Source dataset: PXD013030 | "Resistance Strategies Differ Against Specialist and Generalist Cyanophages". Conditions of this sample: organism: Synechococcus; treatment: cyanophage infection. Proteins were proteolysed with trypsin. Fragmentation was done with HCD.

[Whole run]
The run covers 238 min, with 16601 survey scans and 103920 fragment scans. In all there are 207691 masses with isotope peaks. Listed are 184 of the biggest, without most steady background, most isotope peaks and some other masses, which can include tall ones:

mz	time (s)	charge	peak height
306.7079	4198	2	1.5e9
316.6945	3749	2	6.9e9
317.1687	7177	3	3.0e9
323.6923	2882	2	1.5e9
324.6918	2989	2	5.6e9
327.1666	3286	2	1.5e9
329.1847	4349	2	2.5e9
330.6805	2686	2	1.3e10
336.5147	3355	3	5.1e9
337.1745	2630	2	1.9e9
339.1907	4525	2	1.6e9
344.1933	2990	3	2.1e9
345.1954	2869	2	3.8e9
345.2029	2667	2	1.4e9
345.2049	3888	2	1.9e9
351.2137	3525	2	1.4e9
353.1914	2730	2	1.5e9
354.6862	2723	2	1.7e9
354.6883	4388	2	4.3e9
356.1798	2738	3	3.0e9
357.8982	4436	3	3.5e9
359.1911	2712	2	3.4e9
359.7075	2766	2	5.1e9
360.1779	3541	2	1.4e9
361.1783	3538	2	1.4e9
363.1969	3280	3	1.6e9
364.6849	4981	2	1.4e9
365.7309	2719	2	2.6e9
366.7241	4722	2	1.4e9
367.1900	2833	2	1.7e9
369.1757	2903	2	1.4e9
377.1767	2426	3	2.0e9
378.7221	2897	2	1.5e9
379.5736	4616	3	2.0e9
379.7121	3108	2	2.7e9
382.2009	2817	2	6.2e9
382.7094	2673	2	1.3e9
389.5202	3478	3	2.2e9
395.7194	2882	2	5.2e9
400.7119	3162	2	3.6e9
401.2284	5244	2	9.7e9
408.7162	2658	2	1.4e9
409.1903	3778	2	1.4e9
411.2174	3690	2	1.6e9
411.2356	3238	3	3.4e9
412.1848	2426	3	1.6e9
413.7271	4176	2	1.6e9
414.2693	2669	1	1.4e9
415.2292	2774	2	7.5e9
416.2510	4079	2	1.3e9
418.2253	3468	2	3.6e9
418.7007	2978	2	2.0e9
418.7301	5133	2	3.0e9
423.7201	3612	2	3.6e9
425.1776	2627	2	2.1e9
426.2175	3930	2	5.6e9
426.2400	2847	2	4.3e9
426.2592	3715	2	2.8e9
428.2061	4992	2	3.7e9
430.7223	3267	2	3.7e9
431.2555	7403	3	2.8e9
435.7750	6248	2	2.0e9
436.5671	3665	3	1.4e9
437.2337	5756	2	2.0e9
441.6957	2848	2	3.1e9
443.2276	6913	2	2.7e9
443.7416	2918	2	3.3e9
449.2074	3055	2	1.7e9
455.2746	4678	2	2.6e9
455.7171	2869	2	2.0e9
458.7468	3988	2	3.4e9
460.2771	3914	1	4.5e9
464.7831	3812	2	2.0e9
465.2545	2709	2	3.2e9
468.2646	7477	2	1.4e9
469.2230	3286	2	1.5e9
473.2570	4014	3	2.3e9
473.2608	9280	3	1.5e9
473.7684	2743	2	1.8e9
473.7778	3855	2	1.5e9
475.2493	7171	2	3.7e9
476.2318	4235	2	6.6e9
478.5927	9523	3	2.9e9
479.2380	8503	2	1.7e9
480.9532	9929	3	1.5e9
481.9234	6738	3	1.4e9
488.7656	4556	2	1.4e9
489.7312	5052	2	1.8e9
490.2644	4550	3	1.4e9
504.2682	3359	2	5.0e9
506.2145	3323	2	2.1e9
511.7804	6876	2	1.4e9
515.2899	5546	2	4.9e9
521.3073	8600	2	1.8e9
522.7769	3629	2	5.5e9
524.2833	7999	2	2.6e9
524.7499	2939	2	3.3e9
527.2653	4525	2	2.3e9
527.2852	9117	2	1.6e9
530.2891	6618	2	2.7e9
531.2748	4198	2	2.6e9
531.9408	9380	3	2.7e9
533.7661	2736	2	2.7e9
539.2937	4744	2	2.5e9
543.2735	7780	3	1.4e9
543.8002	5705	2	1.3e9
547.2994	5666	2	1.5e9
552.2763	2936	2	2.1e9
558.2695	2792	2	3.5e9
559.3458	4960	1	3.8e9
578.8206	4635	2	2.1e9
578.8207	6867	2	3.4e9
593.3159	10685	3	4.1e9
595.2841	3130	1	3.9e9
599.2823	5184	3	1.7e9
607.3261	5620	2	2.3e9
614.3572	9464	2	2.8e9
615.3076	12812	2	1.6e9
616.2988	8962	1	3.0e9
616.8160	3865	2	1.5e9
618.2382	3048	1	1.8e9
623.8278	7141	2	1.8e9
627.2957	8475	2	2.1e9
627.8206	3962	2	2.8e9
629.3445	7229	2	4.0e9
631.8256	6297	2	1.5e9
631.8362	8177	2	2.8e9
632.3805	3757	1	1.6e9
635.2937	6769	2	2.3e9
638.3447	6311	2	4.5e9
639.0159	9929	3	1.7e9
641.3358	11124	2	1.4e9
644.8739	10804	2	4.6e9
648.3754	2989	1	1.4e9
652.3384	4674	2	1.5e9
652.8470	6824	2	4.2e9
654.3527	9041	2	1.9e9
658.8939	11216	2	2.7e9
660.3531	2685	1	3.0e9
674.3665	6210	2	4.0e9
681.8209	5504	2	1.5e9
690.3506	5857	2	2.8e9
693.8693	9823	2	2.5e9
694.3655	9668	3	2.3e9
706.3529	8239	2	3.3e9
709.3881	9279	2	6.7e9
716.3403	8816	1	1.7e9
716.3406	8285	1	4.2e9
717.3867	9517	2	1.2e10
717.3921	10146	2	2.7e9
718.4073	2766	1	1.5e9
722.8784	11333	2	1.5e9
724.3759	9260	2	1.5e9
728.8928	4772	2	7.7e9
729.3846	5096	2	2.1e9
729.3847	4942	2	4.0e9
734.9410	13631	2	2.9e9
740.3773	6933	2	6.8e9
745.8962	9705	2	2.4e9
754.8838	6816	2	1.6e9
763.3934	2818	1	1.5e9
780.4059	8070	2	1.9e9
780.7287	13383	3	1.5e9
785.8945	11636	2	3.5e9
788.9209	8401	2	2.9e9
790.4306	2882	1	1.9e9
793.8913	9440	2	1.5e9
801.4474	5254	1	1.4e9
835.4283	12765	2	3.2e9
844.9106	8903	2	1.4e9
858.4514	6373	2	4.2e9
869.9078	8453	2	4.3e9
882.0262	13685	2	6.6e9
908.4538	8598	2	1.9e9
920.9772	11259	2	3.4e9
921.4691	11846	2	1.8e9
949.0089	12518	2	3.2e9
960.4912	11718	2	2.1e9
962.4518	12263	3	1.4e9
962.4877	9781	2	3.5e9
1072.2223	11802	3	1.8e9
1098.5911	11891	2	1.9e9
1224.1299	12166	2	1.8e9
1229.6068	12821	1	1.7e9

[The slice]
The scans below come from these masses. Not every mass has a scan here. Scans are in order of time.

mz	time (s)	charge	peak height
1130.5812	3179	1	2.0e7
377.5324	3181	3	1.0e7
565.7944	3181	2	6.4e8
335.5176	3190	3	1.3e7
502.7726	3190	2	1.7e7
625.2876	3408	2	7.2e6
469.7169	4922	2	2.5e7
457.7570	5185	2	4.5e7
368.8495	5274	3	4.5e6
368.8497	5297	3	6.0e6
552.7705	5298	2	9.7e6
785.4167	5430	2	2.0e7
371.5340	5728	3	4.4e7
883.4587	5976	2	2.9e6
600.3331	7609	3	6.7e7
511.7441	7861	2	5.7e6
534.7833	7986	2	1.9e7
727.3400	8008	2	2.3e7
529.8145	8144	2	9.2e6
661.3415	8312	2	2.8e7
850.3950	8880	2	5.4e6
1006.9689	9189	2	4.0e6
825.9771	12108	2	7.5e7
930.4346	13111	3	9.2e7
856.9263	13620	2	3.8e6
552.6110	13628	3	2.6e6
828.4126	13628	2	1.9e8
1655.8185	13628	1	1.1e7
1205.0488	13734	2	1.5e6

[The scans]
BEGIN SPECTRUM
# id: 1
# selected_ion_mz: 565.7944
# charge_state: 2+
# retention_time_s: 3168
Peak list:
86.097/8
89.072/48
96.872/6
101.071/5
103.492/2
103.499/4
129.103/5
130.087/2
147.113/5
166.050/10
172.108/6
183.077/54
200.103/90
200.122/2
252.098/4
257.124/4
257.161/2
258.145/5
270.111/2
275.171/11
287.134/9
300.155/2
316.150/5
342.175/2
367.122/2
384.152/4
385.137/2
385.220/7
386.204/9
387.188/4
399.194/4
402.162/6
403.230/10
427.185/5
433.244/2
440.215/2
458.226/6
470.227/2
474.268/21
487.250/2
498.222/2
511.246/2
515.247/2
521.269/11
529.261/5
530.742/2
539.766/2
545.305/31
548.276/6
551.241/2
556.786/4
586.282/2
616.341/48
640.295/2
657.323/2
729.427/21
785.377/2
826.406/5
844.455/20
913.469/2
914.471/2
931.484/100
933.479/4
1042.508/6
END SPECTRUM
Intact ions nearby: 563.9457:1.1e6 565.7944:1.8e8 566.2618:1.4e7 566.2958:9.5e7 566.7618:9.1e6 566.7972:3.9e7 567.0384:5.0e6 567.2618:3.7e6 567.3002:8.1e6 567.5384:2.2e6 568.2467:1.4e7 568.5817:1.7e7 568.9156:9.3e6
Fragment ions:
- 147.11: y1+ +K
- 275.17: y2+ +Q
- 403.23: y3+ +Q
- 474.27: y4+ +A
- 545.31: y5+ +A
- 616.34: y6+ +A
- 729.43: y7+ +L
- 844.46: y8+ +D
- 931.48: y9+ +S
- 200.10: b2+ +AQ
- 287.13: b3+ +S
- 402.16: b4+ +D
- 515.25: b5+ +L
- 586.28: b6+ +A
- 657.32: b7+ +A
- 129.10: y1-H2O+
- 130.09: y1-NH3+
- 257.16: y2-H2O+
- 258.15: y2-NH3+
- 385.22: y3-H2O+
- 386.20: y3-NH3+
- 913.47: y9-H2O+
- 1042.51: y10-NH3+
- 521.27: y10-H2O++
- 183.08: b2-NH3+
- 270.11: b3-NH3+
- 384.15: b4-H2O+
- 385.14: b4-NH3+
- 498.22: b5-NH3+
- 640.30: b7-NH3+
- 172.11: a2+
- 487.25: a5+
- 556.79: parent-H2O++
- 257.12: internal QQ
- 300.16: internal DLA
- 316.15: internal SDL
- 342.18: internal AAAQ
- 387.19: internal SDLA
- 86.10: imm. L/I
- 101.07: imm. Q
- 914.47: y9-H2O+ iso1
Sequence: AQSDLAAAQQK
Chance of being right: 99%
Other possibilities: none

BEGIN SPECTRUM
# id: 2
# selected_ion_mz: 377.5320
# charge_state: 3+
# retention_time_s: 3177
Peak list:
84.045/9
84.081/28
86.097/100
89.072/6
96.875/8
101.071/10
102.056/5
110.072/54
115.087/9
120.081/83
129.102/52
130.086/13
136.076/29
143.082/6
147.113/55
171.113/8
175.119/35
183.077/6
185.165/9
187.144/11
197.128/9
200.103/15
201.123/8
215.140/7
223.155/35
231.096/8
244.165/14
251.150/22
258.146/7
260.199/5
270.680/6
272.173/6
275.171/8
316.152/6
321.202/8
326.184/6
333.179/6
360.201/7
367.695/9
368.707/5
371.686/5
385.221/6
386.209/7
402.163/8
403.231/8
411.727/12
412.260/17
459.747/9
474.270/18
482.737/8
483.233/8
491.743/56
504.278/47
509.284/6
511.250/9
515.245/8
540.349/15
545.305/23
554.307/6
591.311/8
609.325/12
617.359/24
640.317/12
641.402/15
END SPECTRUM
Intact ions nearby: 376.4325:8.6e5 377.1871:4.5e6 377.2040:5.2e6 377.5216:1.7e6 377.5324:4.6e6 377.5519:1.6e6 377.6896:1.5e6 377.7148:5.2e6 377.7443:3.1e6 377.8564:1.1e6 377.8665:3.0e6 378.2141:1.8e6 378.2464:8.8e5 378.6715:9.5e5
Same neutral mass as scan 1, at another charge and at about the same time. The peaks in common include that scan's b2+, b4+, b5+, y1+, y2+, y3+, y4+ and y5+.
Fragment ions:
- 147.11: y1+ +K
- 275.17: y2+ +Q
- 403.23: y3+ +Q
- 474.27: y4+ +A
- 545.31: y5+ +A
- 200.10: b2+ +AQ
- 402.16: b4+ +SD
- 515.25: b5+ +L
- 129.10: y1-H2O+
- 130.09: y1-NH3+
- 258.15: y2-NH3+
- 385.22: y3-H2O+
- 386.21: y3-NH3+
- 183.08: b2-NH3+
- 316.15: internal SDL
- 84.05: imm. Q-NH3
- 84.08: imm. K-NH3
- 86.10: imm. L/I
- 101.07: imm. Q
Sequence: AQSDLAAAQQK
Chance of being right: 99%
Other possibilities: none

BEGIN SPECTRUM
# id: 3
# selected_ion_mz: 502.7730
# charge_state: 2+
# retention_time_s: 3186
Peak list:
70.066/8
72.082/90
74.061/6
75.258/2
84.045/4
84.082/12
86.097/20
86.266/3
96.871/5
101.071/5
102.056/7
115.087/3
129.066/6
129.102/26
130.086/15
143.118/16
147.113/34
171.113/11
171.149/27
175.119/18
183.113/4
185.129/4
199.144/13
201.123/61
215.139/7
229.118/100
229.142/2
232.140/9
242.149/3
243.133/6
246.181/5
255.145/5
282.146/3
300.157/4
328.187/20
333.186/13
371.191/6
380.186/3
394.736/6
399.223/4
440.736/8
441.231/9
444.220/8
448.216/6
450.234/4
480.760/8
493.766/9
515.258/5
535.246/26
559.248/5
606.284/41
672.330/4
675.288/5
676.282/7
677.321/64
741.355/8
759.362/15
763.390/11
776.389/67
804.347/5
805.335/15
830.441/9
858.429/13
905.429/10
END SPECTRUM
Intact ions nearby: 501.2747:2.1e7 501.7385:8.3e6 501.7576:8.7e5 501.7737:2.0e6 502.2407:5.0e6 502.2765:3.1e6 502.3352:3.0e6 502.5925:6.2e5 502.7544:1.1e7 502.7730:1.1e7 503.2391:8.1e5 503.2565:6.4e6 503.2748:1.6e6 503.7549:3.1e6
Fragment ions:
- 147.11: y1+ +K
- 246.18: y2+ +V
- 394.74: y7++
- 559.25: b5+
- 672.33: b6+ +L
- 759.36: b7+ +S
- 380.19: b7++
- 858.43: b8+ +V
- 129.10: y1-H2O+
- 130.09: y1-NH3+
- 215.14: y4-NH3++
- 741.36: b7-H2O+
- 74.06: a1+
- 830.44: a8+
- 493.77: parent-H2O++
- 282.15: internal GEL-H2O
- 300.16: internal GEL
- 72.08: imm. V
- 84.05: imm. E-H2O
- 84.08: imm. K-NH3
- 86.10: imm. L/I
- 102.06: imm. E
Sequence: TDRGELSVK
Chance of being right: 95%
Other possibilities: none
Probably co-isolated: VEVAASDSAR, 2+, precursor 502.75. Ions: y1+ 175.12, b2+ 229.12, b3+ 328.19, y3+ 333.19, b4+ 399.22, y4+ 448.22, y5+ 535.25, y6+ 606.28, y7+ 677.32, y8+ 776.39, y9+ 905.43

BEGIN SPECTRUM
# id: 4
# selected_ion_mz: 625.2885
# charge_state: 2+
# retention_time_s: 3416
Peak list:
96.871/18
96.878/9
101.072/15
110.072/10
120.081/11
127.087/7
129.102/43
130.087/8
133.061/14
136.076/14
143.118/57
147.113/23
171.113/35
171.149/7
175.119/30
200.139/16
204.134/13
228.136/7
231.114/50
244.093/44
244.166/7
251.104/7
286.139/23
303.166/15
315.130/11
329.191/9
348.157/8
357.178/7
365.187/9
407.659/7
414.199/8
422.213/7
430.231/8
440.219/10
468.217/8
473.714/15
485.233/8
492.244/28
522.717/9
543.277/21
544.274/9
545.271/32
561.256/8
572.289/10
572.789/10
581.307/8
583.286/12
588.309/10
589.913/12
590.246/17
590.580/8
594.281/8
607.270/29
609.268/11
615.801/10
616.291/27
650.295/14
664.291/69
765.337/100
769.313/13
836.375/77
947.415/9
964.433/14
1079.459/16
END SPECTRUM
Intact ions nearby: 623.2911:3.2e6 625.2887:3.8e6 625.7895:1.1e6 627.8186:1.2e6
Fragment ions:
- 175.12: y1+ +R
- 492.24: y4+ +STE
- 607.27: y5+ +D
- 664.29: y6+ +G
- 765.34: y7+ +T
- 836.38: y8+ +A
- 964.43: y9+ +Q
- 1079.46: y10+ +D
- 171.11: b2+ +GL
- 286.14: b3+ +D
- 414.20: b4+ +Q
- 485.23: b5+ +A
- 590.25: y5-NH3+
- 947.42: y9-NH3+
- 473.71: y9-H2O++
- 143.12: a2+
- 244.09: internal DQ
- 315.13: internal DQA
- 357.18: internal LDQ
- 101.07: imm. Q
Sequence: GLDQATGDSTER
Chance of being right: 99%
Other possibilities: none

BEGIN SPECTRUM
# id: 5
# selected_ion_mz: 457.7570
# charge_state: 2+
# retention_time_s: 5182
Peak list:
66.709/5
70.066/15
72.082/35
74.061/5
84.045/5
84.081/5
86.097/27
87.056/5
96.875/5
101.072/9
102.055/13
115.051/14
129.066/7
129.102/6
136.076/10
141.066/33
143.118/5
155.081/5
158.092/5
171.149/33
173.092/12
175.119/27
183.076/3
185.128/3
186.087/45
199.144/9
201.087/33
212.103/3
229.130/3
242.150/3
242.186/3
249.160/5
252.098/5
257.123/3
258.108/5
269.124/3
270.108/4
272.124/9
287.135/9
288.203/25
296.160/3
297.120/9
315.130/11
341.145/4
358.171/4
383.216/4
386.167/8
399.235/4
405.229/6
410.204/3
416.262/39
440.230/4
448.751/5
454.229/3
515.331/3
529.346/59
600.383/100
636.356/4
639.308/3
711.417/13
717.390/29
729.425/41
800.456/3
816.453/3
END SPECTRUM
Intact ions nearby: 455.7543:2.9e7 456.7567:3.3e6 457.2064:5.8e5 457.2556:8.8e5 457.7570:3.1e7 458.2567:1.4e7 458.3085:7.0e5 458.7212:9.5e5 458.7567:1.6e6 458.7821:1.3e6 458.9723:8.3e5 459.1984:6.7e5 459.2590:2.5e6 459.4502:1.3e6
Fragment ions:
- 175.12: y1+ +R
- 288.20: y2+ +L
- 416.26: y3+ +Q
- 529.35: y4+ +L
- 600.38: y5+ +A
- 729.43: y6+ +E
- 800.46: y7+ +A
- 115.05: b2+ +GG
- 186.09: b3+ +A
- 315.13: b4+ +E
- 386.17: b5+ +A
- 399.24: y3-NH3+
- 711.42: y6-H2O+
- 297.12: b4-H2O+
- 87.06: a2+
- 158.09: a3+
- 287.14: a4+
- 358.17: a5+
- 448.75: parent-H2O++
- 129.07: internal GA
- 173.09: internal AE-CO
- 183.08: internal AE-H2O
- 185.13: internal AL
- 201.09: internal AE
- 242.15: internal LQ
- 258.11: internal GAE
- 272.12: internal AEA
- 84.05: imm. E-H2O
- 86.10: imm. L/I
- 101.07: imm. Q
- 102.06: imm. E
Sequence: GGAEALQLR
Chance of being right: 99%
Other possibilities: none

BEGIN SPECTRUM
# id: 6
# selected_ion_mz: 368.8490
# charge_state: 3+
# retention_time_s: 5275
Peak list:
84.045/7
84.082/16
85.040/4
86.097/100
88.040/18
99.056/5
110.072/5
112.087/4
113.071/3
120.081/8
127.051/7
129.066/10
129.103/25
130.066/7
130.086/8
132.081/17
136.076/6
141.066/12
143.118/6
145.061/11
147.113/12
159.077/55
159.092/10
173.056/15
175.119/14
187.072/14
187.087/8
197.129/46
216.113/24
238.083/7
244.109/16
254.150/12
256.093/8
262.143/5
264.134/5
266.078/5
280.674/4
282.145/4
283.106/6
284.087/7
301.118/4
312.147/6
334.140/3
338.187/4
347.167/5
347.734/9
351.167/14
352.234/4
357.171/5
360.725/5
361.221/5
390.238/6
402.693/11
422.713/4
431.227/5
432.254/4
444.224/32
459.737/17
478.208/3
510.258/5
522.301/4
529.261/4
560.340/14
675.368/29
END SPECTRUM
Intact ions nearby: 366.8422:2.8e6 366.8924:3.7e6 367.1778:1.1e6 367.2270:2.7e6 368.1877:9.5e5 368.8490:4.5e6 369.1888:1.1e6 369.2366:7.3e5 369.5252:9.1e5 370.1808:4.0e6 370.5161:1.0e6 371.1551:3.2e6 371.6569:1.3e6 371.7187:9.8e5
Fragment ions:
- 147.11: y1+ +K
- 262.14: y2+ +D
- 390.24: y3+ +K
- 560.34: y5+ +GL
- 280.67: y5++
- 675.37: y6+ +D
- 338.19: y6++
- 431.23: y7++ +W
- 459.74: y8++ +G
- 187.07: b2+ +DA
- 129.10: y1-H2O+
- 130.09: y1-NH3+
- 422.71: y7-NH3++
- 88.04: a1+
- 159.08: a2+
- 129.07: internal AG
- 145.06: internal DG-CO
- 173.06: internal DG
- 216.11: internal GW-CO
- 244.11: internal GW
- 84.08: imm. K-NH3
- 86.10: imm. L/I
- 159.09: imm. W
Sequence: DAGWDGLKDK
Chance of being right: 99%
Other possibilities: none

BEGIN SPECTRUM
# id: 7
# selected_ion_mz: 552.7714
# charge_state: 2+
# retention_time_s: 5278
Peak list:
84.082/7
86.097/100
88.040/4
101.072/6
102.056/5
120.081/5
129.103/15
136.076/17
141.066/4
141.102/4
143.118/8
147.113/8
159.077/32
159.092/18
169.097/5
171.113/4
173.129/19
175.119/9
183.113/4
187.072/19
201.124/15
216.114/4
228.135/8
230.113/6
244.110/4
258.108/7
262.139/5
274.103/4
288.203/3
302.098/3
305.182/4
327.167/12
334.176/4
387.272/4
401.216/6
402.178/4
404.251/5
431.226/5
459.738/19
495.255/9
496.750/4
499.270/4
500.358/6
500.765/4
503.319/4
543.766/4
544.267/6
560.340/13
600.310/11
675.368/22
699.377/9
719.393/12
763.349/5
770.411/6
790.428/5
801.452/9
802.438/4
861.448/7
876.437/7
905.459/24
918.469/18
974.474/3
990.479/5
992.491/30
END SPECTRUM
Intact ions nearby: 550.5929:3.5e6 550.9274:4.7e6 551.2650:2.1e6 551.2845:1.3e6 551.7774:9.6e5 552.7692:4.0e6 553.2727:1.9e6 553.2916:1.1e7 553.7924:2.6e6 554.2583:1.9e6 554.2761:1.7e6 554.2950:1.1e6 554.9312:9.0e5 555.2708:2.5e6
Same neutral mass as scan 6, in a different charge state and at about the same time. Shared peaks include that scan's b2+, y1+, y2+, y5+, y6+, y7++ and y8++.
Fragment ions:
- 147.11: y1+ +K
- 262.14: y2+ +D
- 503.32: y4+ +LK
- 560.34: y5+ +G
- 675.37: y6+ +D
- 861.45: y7+ +W
- 431.23: y7++
- 918.47: y8+ +G
- 459.74: y8++
- 495.26: y9++ +A
- 187.07: b2+ +DA
- 129.10: y1-H2O+
- 88.04: a1+
- 159.08: a2+
- 543.77: parent-H2O++
- 143.12: internal GL-CO
- 171.11: internal GL
- 216.11: internal GW-CO
- 244.11: internal GW
- 84.08: imm. K-NH3
- 86.10: imm. L/I
- 159.09: imm. W
Sequence: DAGWDGLKDK
Chance of being right: 99%
Other possibilities: none

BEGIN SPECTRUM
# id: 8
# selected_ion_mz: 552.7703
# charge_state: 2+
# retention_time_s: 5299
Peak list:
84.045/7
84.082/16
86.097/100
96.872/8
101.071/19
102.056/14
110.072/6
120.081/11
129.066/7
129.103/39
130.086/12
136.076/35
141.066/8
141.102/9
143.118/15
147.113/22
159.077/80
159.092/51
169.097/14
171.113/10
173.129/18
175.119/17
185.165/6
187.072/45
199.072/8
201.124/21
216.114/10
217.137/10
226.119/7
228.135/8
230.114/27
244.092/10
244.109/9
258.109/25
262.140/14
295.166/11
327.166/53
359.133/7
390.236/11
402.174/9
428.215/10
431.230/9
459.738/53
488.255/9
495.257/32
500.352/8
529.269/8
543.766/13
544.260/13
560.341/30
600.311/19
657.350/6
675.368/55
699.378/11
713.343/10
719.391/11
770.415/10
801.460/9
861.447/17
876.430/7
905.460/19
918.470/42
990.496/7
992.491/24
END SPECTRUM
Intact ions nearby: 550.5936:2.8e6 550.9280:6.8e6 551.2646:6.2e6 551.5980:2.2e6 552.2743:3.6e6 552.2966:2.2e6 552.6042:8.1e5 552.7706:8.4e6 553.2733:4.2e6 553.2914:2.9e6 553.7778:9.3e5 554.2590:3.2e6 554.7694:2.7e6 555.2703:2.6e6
Same neutral mass as scan 6, in a different charge state and at about the same time. Recurring here: scan 6's b2+, y1+, y2+, y3+, y5+, y6+, y7++ and y8++.
Fragment ions:
- 147.11: y1+ +K
- 262.14: y2+ +D
- 390.24: y3+ +K
- 560.34: y5+ +GL
- 675.37: y6+ +D
- 861.45: y7+ +W
- 431.23: y7++
- 918.47: y8+ +G
- 459.74: y8++
- 495.26: y9++ +A
- 187.07: b2+ +DA
- 244.09: b3+ +G
- 129.10: y1-H2O+
- 130.09: y1-NH3+
- 159.08: a2+
- 543.77: parent-H2O++
- 544.26: parent-NH3++
- 101.07: internal AG-CO
- 129.07: internal AG
- 143.12: internal GL-CO
- 171.11: internal GL
- 216.11: internal GW-CO
- 244.11: internal GW
- 359.13: internal GWD
- 84.08: imm. K-NH3
- 86.10: imm. L/I
- 159.09: imm. W
Sequence: DAGWDGLKDK
Chance of being right: 99%
Other possibilities: none

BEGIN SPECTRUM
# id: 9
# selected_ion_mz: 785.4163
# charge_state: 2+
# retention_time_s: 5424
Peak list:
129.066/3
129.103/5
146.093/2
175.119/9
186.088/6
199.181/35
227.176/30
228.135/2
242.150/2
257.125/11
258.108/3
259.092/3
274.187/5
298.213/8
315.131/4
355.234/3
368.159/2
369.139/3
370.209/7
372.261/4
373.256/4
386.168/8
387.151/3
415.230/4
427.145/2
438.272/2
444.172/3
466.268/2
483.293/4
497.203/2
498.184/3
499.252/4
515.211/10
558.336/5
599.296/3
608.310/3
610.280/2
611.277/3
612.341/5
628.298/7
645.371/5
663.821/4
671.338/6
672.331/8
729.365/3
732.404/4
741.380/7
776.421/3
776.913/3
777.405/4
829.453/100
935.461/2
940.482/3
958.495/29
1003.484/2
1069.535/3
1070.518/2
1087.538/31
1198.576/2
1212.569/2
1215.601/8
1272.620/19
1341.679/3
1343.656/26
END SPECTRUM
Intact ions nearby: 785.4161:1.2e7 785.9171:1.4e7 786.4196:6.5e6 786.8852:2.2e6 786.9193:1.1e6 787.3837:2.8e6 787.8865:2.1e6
Fragment ions:
- 175.12: y1+ +R
- 274.19: y2+ +V
- 373.26: y3+ +V
- 558.34: y5+ +GQ
- 645.37: y6+ +S
- 732.40: y7+ +S
- 829.45: y8+ +P
- 415.23: y8++
- 958.50: y9+ +E
- 1087.54: y10+ +E
- 1215.60: y11+ +Q
- 1272.62: y12+ +G
- 1343.66: y13+ +A
- 672.33: y13++
- 227.18: b2+ +LI
- 298.21: b3+ +A
- 355.23: b4+ +G
- 483.29: b5+ +Q
- 612.34: b6+ +E
- 741.38: b7+ +E
- 940.48: y9-H2O+
- 1070.52: y10-NH3+
- 1198.58: y11-NH3+
- 599.30: y11-H2O++
- 628.30: y12-NH3++
- 663.82: y13-NH3++
- 466.27: b5-NH3+
- 199.18: a2+
- 129.07: internal AG
- 186.09: internal GQ
- 228.14: internal QV
- 242.15: internal IAG
- 257.13: internal AGQ
- 258.11: internal QE
- 259.09: internal EE
- 315.13: internal GQE
- 369.14: internal QEE-H2O
- 370.21: internal IAGQ
- 386.17: internal AGQE
- 387.15: internal QEE
- 444.17: internal GQEE
Sequence: LIAGQEEPSSGQVVR
Chance of being right: 99%
Other possibilities: none

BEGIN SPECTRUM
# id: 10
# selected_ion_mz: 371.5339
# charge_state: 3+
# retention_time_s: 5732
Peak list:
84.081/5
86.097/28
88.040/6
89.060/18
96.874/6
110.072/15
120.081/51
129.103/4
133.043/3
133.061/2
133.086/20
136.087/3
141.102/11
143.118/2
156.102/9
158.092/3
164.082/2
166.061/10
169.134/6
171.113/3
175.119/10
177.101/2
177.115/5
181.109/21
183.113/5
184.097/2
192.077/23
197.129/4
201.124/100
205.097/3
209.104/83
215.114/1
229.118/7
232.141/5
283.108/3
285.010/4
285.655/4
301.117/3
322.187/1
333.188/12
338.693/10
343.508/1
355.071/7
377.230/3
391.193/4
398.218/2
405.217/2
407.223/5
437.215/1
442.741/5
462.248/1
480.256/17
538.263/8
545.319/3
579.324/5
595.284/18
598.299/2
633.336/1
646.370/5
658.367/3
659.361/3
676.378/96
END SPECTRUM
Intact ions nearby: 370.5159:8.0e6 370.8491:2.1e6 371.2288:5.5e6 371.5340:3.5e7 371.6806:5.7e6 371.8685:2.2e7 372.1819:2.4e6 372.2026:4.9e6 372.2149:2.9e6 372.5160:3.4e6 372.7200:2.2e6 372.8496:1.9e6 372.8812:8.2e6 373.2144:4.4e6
Fragment ions:
- 175.12: y1+ +R
- 232.14: y2+ +G
- 333.19: y3+ +T
- 480.26: y4+ +F
- 579.32: y5+ +V
- 676.38: y6+ +P
- 338.69: y6++
- 407.22: y7++ +H
- 442.74: y8++ +A
- 229.12: b2+ +DI
- 437.22: b4+ +AH
- 633.34: b6+ +PV
- 158.09: y1-NH3+
- 215.11: y2-NH3+
- 462.25: y4-H2O+
- 658.37: y6-H2O+
- 398.22: y7-H2O++
- 88.04: a1+
- 201.12: a2+
- 169.13: internal PV-CO
- 181.11: internal AH-CO
- 197.13: internal PV
- 209.10: internal AH
- 322.19: internal IAH
- 405.22: internal VFTG
- 86.10: imm. L/I
- 110.07: imm. H
- 120.08: imm. F
Sequence: DIAHPVFTGR
Chance of being right: 99%
Other possibilities: none

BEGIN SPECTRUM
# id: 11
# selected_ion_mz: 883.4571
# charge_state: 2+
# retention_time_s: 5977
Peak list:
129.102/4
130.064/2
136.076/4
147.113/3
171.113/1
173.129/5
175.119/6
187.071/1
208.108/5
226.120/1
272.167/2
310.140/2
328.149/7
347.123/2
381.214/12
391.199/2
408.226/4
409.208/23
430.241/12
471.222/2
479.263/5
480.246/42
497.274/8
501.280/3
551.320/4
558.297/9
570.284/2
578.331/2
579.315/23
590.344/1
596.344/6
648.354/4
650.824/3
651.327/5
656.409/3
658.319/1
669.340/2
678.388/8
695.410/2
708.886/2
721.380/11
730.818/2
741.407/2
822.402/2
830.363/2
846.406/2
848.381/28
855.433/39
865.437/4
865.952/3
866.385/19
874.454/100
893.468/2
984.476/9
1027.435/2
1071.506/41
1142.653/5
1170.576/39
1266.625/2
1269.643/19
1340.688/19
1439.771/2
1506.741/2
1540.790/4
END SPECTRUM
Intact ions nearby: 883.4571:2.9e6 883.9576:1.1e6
Fragment ions:
- 175.12: y1+ +R
- 430.24: y4+ +PAS
- 558.30: y5+ +Q
- 855.43: y8+ +PAE
- 984.48: y9+ +E
- 1071.51: y10+ +S
- 1170.58: y11+ +V
- 1269.64: y12+ +V
- 1340.69: y13+ +A
- 1439.77: y14+ +V
- 1540.79: y15+ +T
- 226.12: b2+ +QP
- 497.27: b5+ +TVA
- 596.34: b6+ +V
- 695.41: b7+ +V
- 669.34: y6-H2O+
- 208.11: b2-H2O+
- 310.14: b3-NH3+
- 408.23: b4-H2O+
- 409.21: b4-NH3+
- 479.26: b5-H2O+
- 480.25: b5-NH3+
- 578.33: b6-H2O+
- 579.32: b6-NH3+
- 678.39: b7-NH3+
- 893.47: b9-H2O+
- 874.45: parent-H2O++
- 171.11: internal VA
Sequence: QPTVAVVSEPAEQPASR
Chance of being right: 99%
Other possibilities: none

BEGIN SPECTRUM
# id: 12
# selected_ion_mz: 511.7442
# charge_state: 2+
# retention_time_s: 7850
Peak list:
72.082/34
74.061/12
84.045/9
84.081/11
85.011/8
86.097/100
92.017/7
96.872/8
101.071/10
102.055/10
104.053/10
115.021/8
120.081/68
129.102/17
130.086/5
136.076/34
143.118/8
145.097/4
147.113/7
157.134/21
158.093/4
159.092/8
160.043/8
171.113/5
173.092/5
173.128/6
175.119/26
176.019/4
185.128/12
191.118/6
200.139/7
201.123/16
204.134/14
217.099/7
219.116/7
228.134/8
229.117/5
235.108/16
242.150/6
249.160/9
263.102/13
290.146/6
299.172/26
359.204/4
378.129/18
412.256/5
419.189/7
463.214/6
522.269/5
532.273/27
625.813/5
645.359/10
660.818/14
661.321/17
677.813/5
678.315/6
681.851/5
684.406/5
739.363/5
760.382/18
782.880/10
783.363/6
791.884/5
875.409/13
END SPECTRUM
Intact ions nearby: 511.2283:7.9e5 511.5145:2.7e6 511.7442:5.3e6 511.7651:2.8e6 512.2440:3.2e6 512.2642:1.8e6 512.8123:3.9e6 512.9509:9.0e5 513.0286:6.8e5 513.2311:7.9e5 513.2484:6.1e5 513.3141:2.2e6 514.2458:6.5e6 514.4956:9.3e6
Fragment ions:
- 175.12: y1+ +R
- 290.15: y2+ +D
- 419.19: y3+ +E
- 532.27: y4+ +L
- 645.36: y5+ +I
- 760.38: y6+ +D
- 875.41: y7+ +D
- 263.10: b2+ +FD
- 378.13: b3+ +D
- 158.09: y1-NH3+
- 235.11: a2+
- 201.12: internal DI-CO
- 229.12: internal DI
- 84.05: imm. E-H2O
- 86.10: imm. L/I
- 102.06: imm. E
- 120.08: imm. F
Sequence: FDDILEDR
Chance of being right: 99%
Other possibilities: none

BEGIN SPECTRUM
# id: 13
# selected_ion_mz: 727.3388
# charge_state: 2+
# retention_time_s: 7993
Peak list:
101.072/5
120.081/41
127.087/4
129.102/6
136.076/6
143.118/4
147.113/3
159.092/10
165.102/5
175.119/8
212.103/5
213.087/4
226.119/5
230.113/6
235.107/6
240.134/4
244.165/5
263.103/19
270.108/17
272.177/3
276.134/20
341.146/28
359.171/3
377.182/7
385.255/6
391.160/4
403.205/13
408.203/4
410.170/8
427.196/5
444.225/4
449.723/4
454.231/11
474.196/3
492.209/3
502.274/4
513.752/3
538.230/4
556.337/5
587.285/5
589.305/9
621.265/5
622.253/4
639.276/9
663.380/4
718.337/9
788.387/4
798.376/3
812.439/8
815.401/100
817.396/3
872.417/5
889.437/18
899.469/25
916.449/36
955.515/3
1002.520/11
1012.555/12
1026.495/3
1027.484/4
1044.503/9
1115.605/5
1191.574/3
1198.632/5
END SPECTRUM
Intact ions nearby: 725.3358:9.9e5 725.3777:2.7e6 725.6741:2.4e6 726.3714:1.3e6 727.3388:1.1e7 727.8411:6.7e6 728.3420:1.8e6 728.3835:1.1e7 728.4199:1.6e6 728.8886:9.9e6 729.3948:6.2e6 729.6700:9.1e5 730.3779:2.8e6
Fragment ions:
- 175.12: y1+ +R
- 403.21: y4+ +GGN
- 502.27: y5+ +V
- 589.31: y6+ +S
- 815.40: y8+ +PE
- 408.20: y8++
- 916.45: y9+ +T
- 1044.50: y10+ +Q
- 1191.57: y11+ +F
- 263.10: b2+ +FD
- 410.17: b3+ +F
- 538.23: b4+ +Q
- 639.28: b5+ +T
- 798.38: y8-NH3+
- 449.72: y9-H2O++
- 1026.50: y10-H2O+
- 1027.48: y10-NH3+
- 513.75: y10-H2O++
- 587.29: y11-H2O++
- 621.27: b5-H2O+
- 622.25: b5-NH3+
- 235.11: a2+
- 212.10: internal QT-H2O
- 230.11: internal QT
- 276.13: internal FQ
- 359.17: internal FQT-H2O
- 377.18: internal FQT
- 391.16: internal DFQ
- 492.21: internal DFQT
- 101.07: imm. Q
- 120.08: imm. F
Sequence: FDFQTPESVGGNR
Chance of being right: 99%
Other possibilities: none

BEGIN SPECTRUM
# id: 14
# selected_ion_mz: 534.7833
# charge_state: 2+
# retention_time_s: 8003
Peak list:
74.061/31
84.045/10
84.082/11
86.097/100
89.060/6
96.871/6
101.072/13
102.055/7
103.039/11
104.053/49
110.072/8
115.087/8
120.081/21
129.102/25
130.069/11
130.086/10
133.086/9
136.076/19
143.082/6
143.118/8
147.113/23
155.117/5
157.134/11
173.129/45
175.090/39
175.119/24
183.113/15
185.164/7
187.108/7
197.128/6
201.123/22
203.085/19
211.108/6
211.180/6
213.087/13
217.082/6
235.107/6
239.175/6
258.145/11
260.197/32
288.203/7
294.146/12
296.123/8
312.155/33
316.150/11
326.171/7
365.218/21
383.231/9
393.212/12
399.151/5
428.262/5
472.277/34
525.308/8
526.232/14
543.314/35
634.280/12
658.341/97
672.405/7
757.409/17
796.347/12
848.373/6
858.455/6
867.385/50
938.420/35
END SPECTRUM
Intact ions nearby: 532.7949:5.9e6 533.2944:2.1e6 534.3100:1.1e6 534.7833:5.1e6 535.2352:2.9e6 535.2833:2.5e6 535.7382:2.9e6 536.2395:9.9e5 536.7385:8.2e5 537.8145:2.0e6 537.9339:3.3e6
Fragment ions:
- 147.11: y1+ +K
- 260.20: y2+ +I
- 472.28: y4+ +PD
- 543.31: y5+ +A
- 658.34: y6+ +D
- 757.41: y7+ +V
- 858.46: y8+ +T
- 211.11: b2+ +[Gln->pyro-Glu]-QV
- 312.16: b3+ +T
- 129.10: y1-H2O+
- 130.09: y1-NH3+
- 525.31: y5-H2O+
- 294.15: b3-H2O+
- 393.21: b4-H2O+
- 84.05: a1+
- 183.11: a2+
- 316.15: internal TVD
- 326.17: internal PDI
- 399.15: internal DAPD
- 74.06: imm. T
- 84.08: imm. K-NH3
- 86.10: imm. L/I
- 101.07: imm. Q
Sequence: [Gln->pyro-Glu]-QVTVDAPDIK
Chance of being right: 99%
Other possibilities: none

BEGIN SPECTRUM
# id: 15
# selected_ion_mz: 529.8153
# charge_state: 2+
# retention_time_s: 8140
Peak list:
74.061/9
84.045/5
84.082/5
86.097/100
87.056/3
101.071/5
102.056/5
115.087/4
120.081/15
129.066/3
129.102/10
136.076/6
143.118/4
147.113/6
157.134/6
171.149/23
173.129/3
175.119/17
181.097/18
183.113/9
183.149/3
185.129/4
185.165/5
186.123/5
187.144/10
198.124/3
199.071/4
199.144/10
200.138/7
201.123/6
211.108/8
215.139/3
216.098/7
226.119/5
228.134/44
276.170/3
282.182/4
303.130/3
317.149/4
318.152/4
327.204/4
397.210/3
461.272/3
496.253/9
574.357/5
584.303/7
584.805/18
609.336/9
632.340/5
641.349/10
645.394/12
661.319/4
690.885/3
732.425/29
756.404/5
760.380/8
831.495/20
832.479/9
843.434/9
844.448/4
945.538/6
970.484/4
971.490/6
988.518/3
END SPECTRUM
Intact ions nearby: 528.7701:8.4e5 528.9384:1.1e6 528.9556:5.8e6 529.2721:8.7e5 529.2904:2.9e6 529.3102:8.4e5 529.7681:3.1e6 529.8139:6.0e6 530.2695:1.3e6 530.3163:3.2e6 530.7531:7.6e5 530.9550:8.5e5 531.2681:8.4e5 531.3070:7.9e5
Fragment ions:
- 147.11: y1+ +K
- 461.27: y4+ +NSL
- 574.36: y5+ +L
- 645.39: y6+ +A
- 732.43: y7+ +S
- 831.50: y8+ +V
- 945.54: y9+ +N
- 228.13: b2+ +LN
- 327.20: b3+ +V
- 129.10: y1-H2O+
- 211.11: b2-NH3+
- 397.21: b4-NH3+
- 200.14: a2+
- 157.13: internal AL-CO
- 173.13: internal SL-CO
- 183.11: internal SL-H2O
- 185.13: internal AL
- 201.12: internal SL
- 84.08: imm. K-NH3
- 86.10: imm. L/I
- 87.06: imm. N
Sequence: LNVSALNSLK
Chance of being right: 99%
Other possibilities: none

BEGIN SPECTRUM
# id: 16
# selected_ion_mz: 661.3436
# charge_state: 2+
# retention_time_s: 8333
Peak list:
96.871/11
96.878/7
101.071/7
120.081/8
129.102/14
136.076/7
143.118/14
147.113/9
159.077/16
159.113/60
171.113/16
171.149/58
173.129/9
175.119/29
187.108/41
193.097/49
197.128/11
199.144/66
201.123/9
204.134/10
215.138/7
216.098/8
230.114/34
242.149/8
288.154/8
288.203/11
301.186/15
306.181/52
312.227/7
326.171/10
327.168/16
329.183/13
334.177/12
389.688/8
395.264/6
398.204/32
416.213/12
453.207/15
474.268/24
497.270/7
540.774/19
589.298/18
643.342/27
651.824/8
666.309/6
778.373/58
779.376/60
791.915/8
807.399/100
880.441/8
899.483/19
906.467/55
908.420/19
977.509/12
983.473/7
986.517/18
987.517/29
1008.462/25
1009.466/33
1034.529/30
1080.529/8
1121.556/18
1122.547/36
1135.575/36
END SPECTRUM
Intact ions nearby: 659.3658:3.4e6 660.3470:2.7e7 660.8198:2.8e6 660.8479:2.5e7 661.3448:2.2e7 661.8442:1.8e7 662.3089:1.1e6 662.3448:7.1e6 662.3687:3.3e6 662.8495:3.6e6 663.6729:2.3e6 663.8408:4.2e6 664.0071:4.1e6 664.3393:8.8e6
Fragment ions:
- 175.12: y1+ +R
- 288.20: y2+ +L
- 474.27: y4+ +GE
- 589.30: y5+ +D
- 807.40: y7+ +FA
- 906.47: y8+ +V
- 977.51: y9+ +A
- 1034.53: y10+ +G
- 1135.58: y11+ +T
- 187.11: b2+ +SV
- 288.15: b3+ +T
- 416.21: b5+ +GA
- 327.17: b4-H2O+
- 398.20: b5-H2O+
- 497.27: b6-H2O+
- 159.11: a2+
- 230.11: internal TGA
- 329.18: internal VTGA
- 120.08: imm. F
Sequence: SVTGAVFADGELR
Chance of being right: 99%
Other possibilities: none

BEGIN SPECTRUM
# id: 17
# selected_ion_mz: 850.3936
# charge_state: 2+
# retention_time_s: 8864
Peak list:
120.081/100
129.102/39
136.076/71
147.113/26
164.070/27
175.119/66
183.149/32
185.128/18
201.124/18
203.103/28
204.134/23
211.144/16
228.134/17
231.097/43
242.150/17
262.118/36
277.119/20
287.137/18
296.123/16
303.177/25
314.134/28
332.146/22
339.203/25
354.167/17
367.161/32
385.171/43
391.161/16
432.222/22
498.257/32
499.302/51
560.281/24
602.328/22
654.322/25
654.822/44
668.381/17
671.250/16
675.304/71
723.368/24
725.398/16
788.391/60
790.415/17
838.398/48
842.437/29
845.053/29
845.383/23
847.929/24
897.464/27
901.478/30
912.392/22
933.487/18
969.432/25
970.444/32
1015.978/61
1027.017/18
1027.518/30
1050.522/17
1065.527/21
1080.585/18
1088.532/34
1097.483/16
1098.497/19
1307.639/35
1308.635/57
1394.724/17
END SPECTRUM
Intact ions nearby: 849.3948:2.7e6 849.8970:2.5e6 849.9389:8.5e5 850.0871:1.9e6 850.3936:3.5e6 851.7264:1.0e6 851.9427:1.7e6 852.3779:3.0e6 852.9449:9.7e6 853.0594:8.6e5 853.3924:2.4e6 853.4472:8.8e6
Fragment ions:
- 175.12: y1+ +R
- 303.18: y2+ +Q
- 432.22: y3+ +E
- 560.28: y4+ +Q
- 675.30: y5+ +D
- 788.39: y6+ +L
- 901.48: y7+ +L
- 354.17: b3+ +[Gln->pyro-Glu]-QEI
- 671.25: b6+ +SDD
- 912.39: b8+ +QL
Sequence: [Gln->pyro-Glu]-QEISDDQLLDQEQR
Chance of being right: 99%
Other possibilities: none

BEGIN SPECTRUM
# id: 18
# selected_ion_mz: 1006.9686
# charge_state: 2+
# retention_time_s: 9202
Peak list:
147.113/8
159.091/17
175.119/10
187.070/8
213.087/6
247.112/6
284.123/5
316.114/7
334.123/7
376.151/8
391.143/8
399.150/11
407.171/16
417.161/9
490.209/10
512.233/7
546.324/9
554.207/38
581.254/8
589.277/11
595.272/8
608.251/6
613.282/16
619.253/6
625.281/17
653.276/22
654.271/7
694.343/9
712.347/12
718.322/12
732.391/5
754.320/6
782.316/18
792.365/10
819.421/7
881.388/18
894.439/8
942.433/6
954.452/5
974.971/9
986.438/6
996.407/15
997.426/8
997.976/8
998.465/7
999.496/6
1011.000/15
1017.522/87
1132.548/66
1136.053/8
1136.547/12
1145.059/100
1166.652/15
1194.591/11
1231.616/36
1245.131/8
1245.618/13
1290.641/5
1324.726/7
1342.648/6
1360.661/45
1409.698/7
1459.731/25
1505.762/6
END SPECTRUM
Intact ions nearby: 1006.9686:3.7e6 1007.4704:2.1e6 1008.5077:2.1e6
Fragment ions:
- 147.11: y1+ +K
- 546.32: y5+
- 732.39: y7+ +AD
- 819.42: y8+ +S
- 1017.52: y10+ +PT
- 1132.55: y11+ +D
- 1231.62: y12+ +V
- 1360.66: y13+ +E
- 1459.73: y14+ +V
- 407.17: b3+ +YGW
- 554.21: b4+ +M[Oxidation]
- 653.28: b5+ +V
- 782.32: b6+ +E
- 881.39: b7+ +V
- 996.41: b8+ +D
- 1342.65: y13-H2O+
- 490.21: b4-CH4SO+
- 589.28: b5-CH4SO+
- 718.32: b6-CH4SO+
- 625.28: a5+
- 754.32: a6+
- 974.97: parent-CH4SO++
- 187.07: internal AD
- 213.09: internal DP
- 247.11: internal M[Oxidation]V
- 334.12: internal WM[Oxidation]
- 376.15: internal M[Oxidation]VE
- 391.14: internal GWM[Oxidation]
- 159.09: imm. W
Sequence: YGWM[Oxidation]VEVDPTSADQTAVK
Chance of being right: 99%
Other possibilities: none

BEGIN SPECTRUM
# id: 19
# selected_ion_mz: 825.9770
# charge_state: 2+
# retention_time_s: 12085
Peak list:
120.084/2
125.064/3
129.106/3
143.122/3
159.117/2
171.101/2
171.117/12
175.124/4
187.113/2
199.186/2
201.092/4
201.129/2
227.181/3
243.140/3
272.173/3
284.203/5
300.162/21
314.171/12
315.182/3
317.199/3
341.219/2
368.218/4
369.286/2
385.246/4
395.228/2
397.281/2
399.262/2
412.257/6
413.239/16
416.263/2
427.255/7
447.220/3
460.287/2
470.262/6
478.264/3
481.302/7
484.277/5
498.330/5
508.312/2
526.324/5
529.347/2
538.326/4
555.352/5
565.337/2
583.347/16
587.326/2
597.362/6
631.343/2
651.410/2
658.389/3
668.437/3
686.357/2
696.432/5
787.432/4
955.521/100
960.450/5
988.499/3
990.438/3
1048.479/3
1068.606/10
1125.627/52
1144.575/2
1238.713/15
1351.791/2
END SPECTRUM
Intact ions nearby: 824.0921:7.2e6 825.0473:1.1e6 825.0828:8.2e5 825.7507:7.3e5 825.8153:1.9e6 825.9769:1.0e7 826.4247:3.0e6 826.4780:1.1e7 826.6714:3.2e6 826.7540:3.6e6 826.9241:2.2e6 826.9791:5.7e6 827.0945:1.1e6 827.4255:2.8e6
Fragment ions:
- 416.26: y4+
- 529.35: y5+ +L
- 658.39: y6+ +E
- 787.43: y7+ +E
- 955.52: y9+ +PA
- 478.26: y9++
- 1068.61: y10+ +L
- 1125.63: y11+ +G
- 1238.71: y12+ +L
- 1351.79: y13+ +L
- 413.24: b4+
- 526.32: b5+ +L
- 583.35: b6+ +G
- 696.43: b7+ +L
- 395.23: b4-H2O+
- 508.31: b5-H2O+
- 565.34: b6-H2O+
- 385.25: a4+
- 498.33: a5+
- 555.35: a6+
- 668.44: a7+
- 314.17: internal AEL
- 397.28: internal LLGL
- 427.26: internal AELL
Sequence: VAELLGLPAEELVAAR
Chance of being right: 99%
Other possibilities: none

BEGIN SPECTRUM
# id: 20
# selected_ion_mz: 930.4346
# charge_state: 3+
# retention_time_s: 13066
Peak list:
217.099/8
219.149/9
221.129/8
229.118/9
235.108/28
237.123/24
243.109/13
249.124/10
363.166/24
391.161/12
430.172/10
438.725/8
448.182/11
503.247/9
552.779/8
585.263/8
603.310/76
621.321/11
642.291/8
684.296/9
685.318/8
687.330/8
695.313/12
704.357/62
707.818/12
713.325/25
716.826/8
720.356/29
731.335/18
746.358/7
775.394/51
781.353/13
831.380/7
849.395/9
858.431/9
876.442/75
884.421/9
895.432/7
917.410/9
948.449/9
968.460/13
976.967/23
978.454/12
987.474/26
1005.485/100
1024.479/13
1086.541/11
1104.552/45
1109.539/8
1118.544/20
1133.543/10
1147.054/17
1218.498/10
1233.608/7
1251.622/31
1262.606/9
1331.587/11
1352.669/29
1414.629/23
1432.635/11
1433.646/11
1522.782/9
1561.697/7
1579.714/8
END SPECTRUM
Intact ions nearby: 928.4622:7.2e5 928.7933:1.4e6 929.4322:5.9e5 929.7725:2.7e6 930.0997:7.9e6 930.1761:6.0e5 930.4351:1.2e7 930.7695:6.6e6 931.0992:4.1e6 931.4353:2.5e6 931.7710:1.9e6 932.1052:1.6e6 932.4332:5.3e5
Fragment ions:
- 720.36: y6+
- 849.40: y7+ +E
- 978.45: y8+ +E
- 1024.48: y18++
- 1262.61: y22++
- 968.46: b9+
- 831.38: y7-H2O+
- 1579.71: y13-NH3+
- 987.47: y17-NH3++
- 237.12: a2+
Sequence: TYDTFIGGLHSLYNDLEEPPESYK as its M+1 isotope
Chance of being right: 60%
Other possibilities: TYDTFIGGLHSLYN[Deamidated]DLEEPPESYK (prob. 5%)
Deamidation and a 13C precursor both add about 1 Da.

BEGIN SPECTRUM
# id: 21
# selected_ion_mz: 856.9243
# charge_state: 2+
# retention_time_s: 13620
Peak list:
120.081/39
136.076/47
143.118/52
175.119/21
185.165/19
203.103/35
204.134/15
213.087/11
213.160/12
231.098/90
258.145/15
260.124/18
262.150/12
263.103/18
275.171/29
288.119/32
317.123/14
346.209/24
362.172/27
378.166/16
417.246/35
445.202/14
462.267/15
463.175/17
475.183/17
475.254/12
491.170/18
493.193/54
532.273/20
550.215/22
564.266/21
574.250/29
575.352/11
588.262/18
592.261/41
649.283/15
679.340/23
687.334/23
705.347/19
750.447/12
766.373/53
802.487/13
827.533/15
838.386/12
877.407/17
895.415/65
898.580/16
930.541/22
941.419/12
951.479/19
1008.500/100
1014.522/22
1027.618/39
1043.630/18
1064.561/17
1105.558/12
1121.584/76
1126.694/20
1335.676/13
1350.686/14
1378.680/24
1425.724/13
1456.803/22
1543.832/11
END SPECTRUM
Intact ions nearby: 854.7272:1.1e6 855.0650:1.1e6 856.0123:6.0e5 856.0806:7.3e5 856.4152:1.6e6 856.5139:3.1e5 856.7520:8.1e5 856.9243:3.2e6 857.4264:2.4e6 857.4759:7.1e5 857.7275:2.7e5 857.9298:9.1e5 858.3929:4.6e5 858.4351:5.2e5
Fragment ions: nothing assigned
Sequence: none found

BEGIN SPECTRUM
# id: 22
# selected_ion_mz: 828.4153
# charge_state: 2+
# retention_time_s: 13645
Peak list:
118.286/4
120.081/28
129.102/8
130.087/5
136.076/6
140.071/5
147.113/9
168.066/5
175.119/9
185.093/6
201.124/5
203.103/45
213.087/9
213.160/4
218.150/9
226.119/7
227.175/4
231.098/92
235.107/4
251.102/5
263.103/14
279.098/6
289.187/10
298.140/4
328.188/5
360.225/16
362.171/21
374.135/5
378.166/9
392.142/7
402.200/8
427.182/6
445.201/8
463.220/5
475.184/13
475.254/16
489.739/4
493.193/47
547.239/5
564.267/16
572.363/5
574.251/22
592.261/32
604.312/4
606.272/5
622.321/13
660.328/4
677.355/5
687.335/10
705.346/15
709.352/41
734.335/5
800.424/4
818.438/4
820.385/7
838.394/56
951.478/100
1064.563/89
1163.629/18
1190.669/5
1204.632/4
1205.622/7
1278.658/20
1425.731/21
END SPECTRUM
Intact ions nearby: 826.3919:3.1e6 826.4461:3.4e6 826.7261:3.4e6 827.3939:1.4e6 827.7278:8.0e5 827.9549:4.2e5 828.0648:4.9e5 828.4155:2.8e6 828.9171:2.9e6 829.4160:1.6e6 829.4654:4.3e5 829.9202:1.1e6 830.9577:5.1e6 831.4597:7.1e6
Fragment ions:
- 147.11: y1+ +K
- 218.15: y2+ +A
- 289.19: y3+ +A
- 360.23: y4+ +A
- 475.25: y5+ +D
- 622.32: y6+ +F
- 709.35: y7+ +S
- 838.39: y8+ +E
- 951.48: y9+ +L
- 1064.56: y10+ +I
- 1163.63: y11+ +V
- 1278.66: y12+ +D
- 1425.73: y13+ +F
- 231.10: b2+ +TE
- 378.17: b3+ +F
- 493.19: b4+ +D
- 592.26: b5+ +V
- 705.35: b6+ +I
- 818.44: b7+ +L
- 129.10: y1-H2O+
- 130.09: y1-NH3+
- 201.12: y2-NH3+
- 604.31: y6-H2O+
- 820.39: y8-H2O+
- 213.09: b2-H2O+
- 475.18: b4-H2O+
- 574.25: b5-H2O+
- 687.34: b6-H2O+
- 800.42: b7-H2O+
- 203.10: a2+
- 564.27: a5+
- 677.36: a6+
- 213.16: internal VI
- 227.18: internal IL
- 235.11: internal SF
- 263.10: internal FD
- 328.19: internal DVI
- 362.17: internal FDV
- 374.14: internal EFD-H2O
- 392.14: internal EFD
- 120.08: imm. F
Sequence: TEFDVILESFDAAAK
Chance of being right: 99%
Other possibilities: none

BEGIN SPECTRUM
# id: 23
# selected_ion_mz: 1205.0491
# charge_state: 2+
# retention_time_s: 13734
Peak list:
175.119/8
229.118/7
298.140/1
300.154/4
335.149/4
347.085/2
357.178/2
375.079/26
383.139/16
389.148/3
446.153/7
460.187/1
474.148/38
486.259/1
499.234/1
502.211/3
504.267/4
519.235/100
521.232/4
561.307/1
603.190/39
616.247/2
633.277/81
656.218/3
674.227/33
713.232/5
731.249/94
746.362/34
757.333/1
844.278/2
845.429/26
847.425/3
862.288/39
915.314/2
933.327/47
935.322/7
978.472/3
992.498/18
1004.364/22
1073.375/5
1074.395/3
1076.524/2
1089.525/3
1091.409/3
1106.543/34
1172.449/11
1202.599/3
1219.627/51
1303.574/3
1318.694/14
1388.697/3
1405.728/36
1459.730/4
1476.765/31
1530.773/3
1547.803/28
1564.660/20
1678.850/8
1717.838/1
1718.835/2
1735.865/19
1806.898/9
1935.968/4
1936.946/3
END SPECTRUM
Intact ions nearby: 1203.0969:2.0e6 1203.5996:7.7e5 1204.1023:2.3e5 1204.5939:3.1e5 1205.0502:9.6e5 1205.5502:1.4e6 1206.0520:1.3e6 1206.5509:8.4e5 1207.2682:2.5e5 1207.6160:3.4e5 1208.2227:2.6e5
Fragment ions:
- 175.12: y1+ +R
- 335.15: y2+ +C[Carbamidomethyl]
- 519.24: y4+ +PS
- 633.28: y5+ +N
- 746.36: y6+ +I
- 845.43: y7+ +V
- 992.50: y8+ +F
- 1106.54: y9+ +N
- 1219.63: y10+ +L
- 1318.69: y11+ +V
- 1405.73: y12+ +S
- 1476.77: y13+ +A
- 1547.80: y14+ +A
- 1678.85: y15+ +M
- 1735.87: y16+ +G
- 1806.90: y17+ +A
- 375.08: b3+ +C[Pyro-carbamidomethyl]AC[Carbamidomethyl]
- 474.15: b4+ +V
- 603.19: b5+ +E
- 674.23: b6+ +A
- 731.25: b7+ +G
- 862.29: b8+ +M
- 933.33: b9+ +A
- 1004.36: b10+ +A
- 1564.66: b15+
- 502.21: y4-NH3+
- 616.25: y5-NH3+
- 1089.53: y9-NH3+
- 1202.60: y10-NH3+
- 1388.70: y12-NH3+
- 1459.73: y13-NH3+
- 1530.77: y14-NH3+
- 1717.84: y16-H2O+
- 1718.84: y16-NH3+
- 656.22: b6-H2O+
- 713.23: b7-H2O+
- 844.28: b8-H2O+
- 915.31: b9-H2O+
- 1172.45: b12-H2O+
- 347.09: a3+
- 446.15: a4+
- 229.12: internal VE
- 300.15: internal VEA
- 357.18: internal VEAG
- 389.15: internal C[Carbamidomethyl]VE
- 460.19: internal AC[Carbamidomethyl]VE
Sequence: C[Pyro-carbamidomethyl]AC[Carbamidomethyl]VEAGMAASVLNFVINPSC[Carbamidomethyl]R
Chance of being right: 75%
Other possibilities: none

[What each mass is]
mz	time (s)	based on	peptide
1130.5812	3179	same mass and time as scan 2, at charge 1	AQSDLAAAQQK
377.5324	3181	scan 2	AQSDLAAAQQK
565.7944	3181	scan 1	AQSDLAAAQQK
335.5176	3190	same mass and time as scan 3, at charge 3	TDRGELSVK
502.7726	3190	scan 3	TDRGELSVK
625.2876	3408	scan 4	GLDQATGDSTER
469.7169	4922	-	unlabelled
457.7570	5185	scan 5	GGAEALQLR
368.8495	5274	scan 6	DAGWDGLKDK
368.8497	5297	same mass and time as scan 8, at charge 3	DAGWDGLKDK
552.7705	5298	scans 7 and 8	DAGWDGLKDK
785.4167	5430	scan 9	LIAGQEEPSSGQVVR
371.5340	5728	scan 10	DIAHPVFTGR
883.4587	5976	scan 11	QPTVAVVSEPAEQPASR
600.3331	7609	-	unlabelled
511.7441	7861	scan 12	FDDILEDR
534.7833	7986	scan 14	[Gln->pyro-Glu]-QVTVDAPDIK
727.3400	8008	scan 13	FDFQTPESVGGNR
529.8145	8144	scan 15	LNVSALNSLK
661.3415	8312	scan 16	SVTGAVFADGELR
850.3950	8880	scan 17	[Gln->pyro-Glu]-QEISDDQLLDQEQR
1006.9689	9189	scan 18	YGWM[Oxidation]VEVDPTSADQTAVK
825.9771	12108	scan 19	VAELLGLPAEELVAAR
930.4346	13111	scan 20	TYDTFIGGLHSLYNDLEEPPESYK as its M+1 isotope (uncertain)
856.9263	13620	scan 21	unlabelled
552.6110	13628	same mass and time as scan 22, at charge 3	TEFDVILESFDAAAK
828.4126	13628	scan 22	TEFDVILESFDAAAK
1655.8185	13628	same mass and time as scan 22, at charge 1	TEFDVILESFDAAAK
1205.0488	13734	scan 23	C[Pyro-carbamidomethyl]AC[Carbamidomethyl]VEAGMAASVLNFVINPSC[Carbamidomethyl]R (uncertain)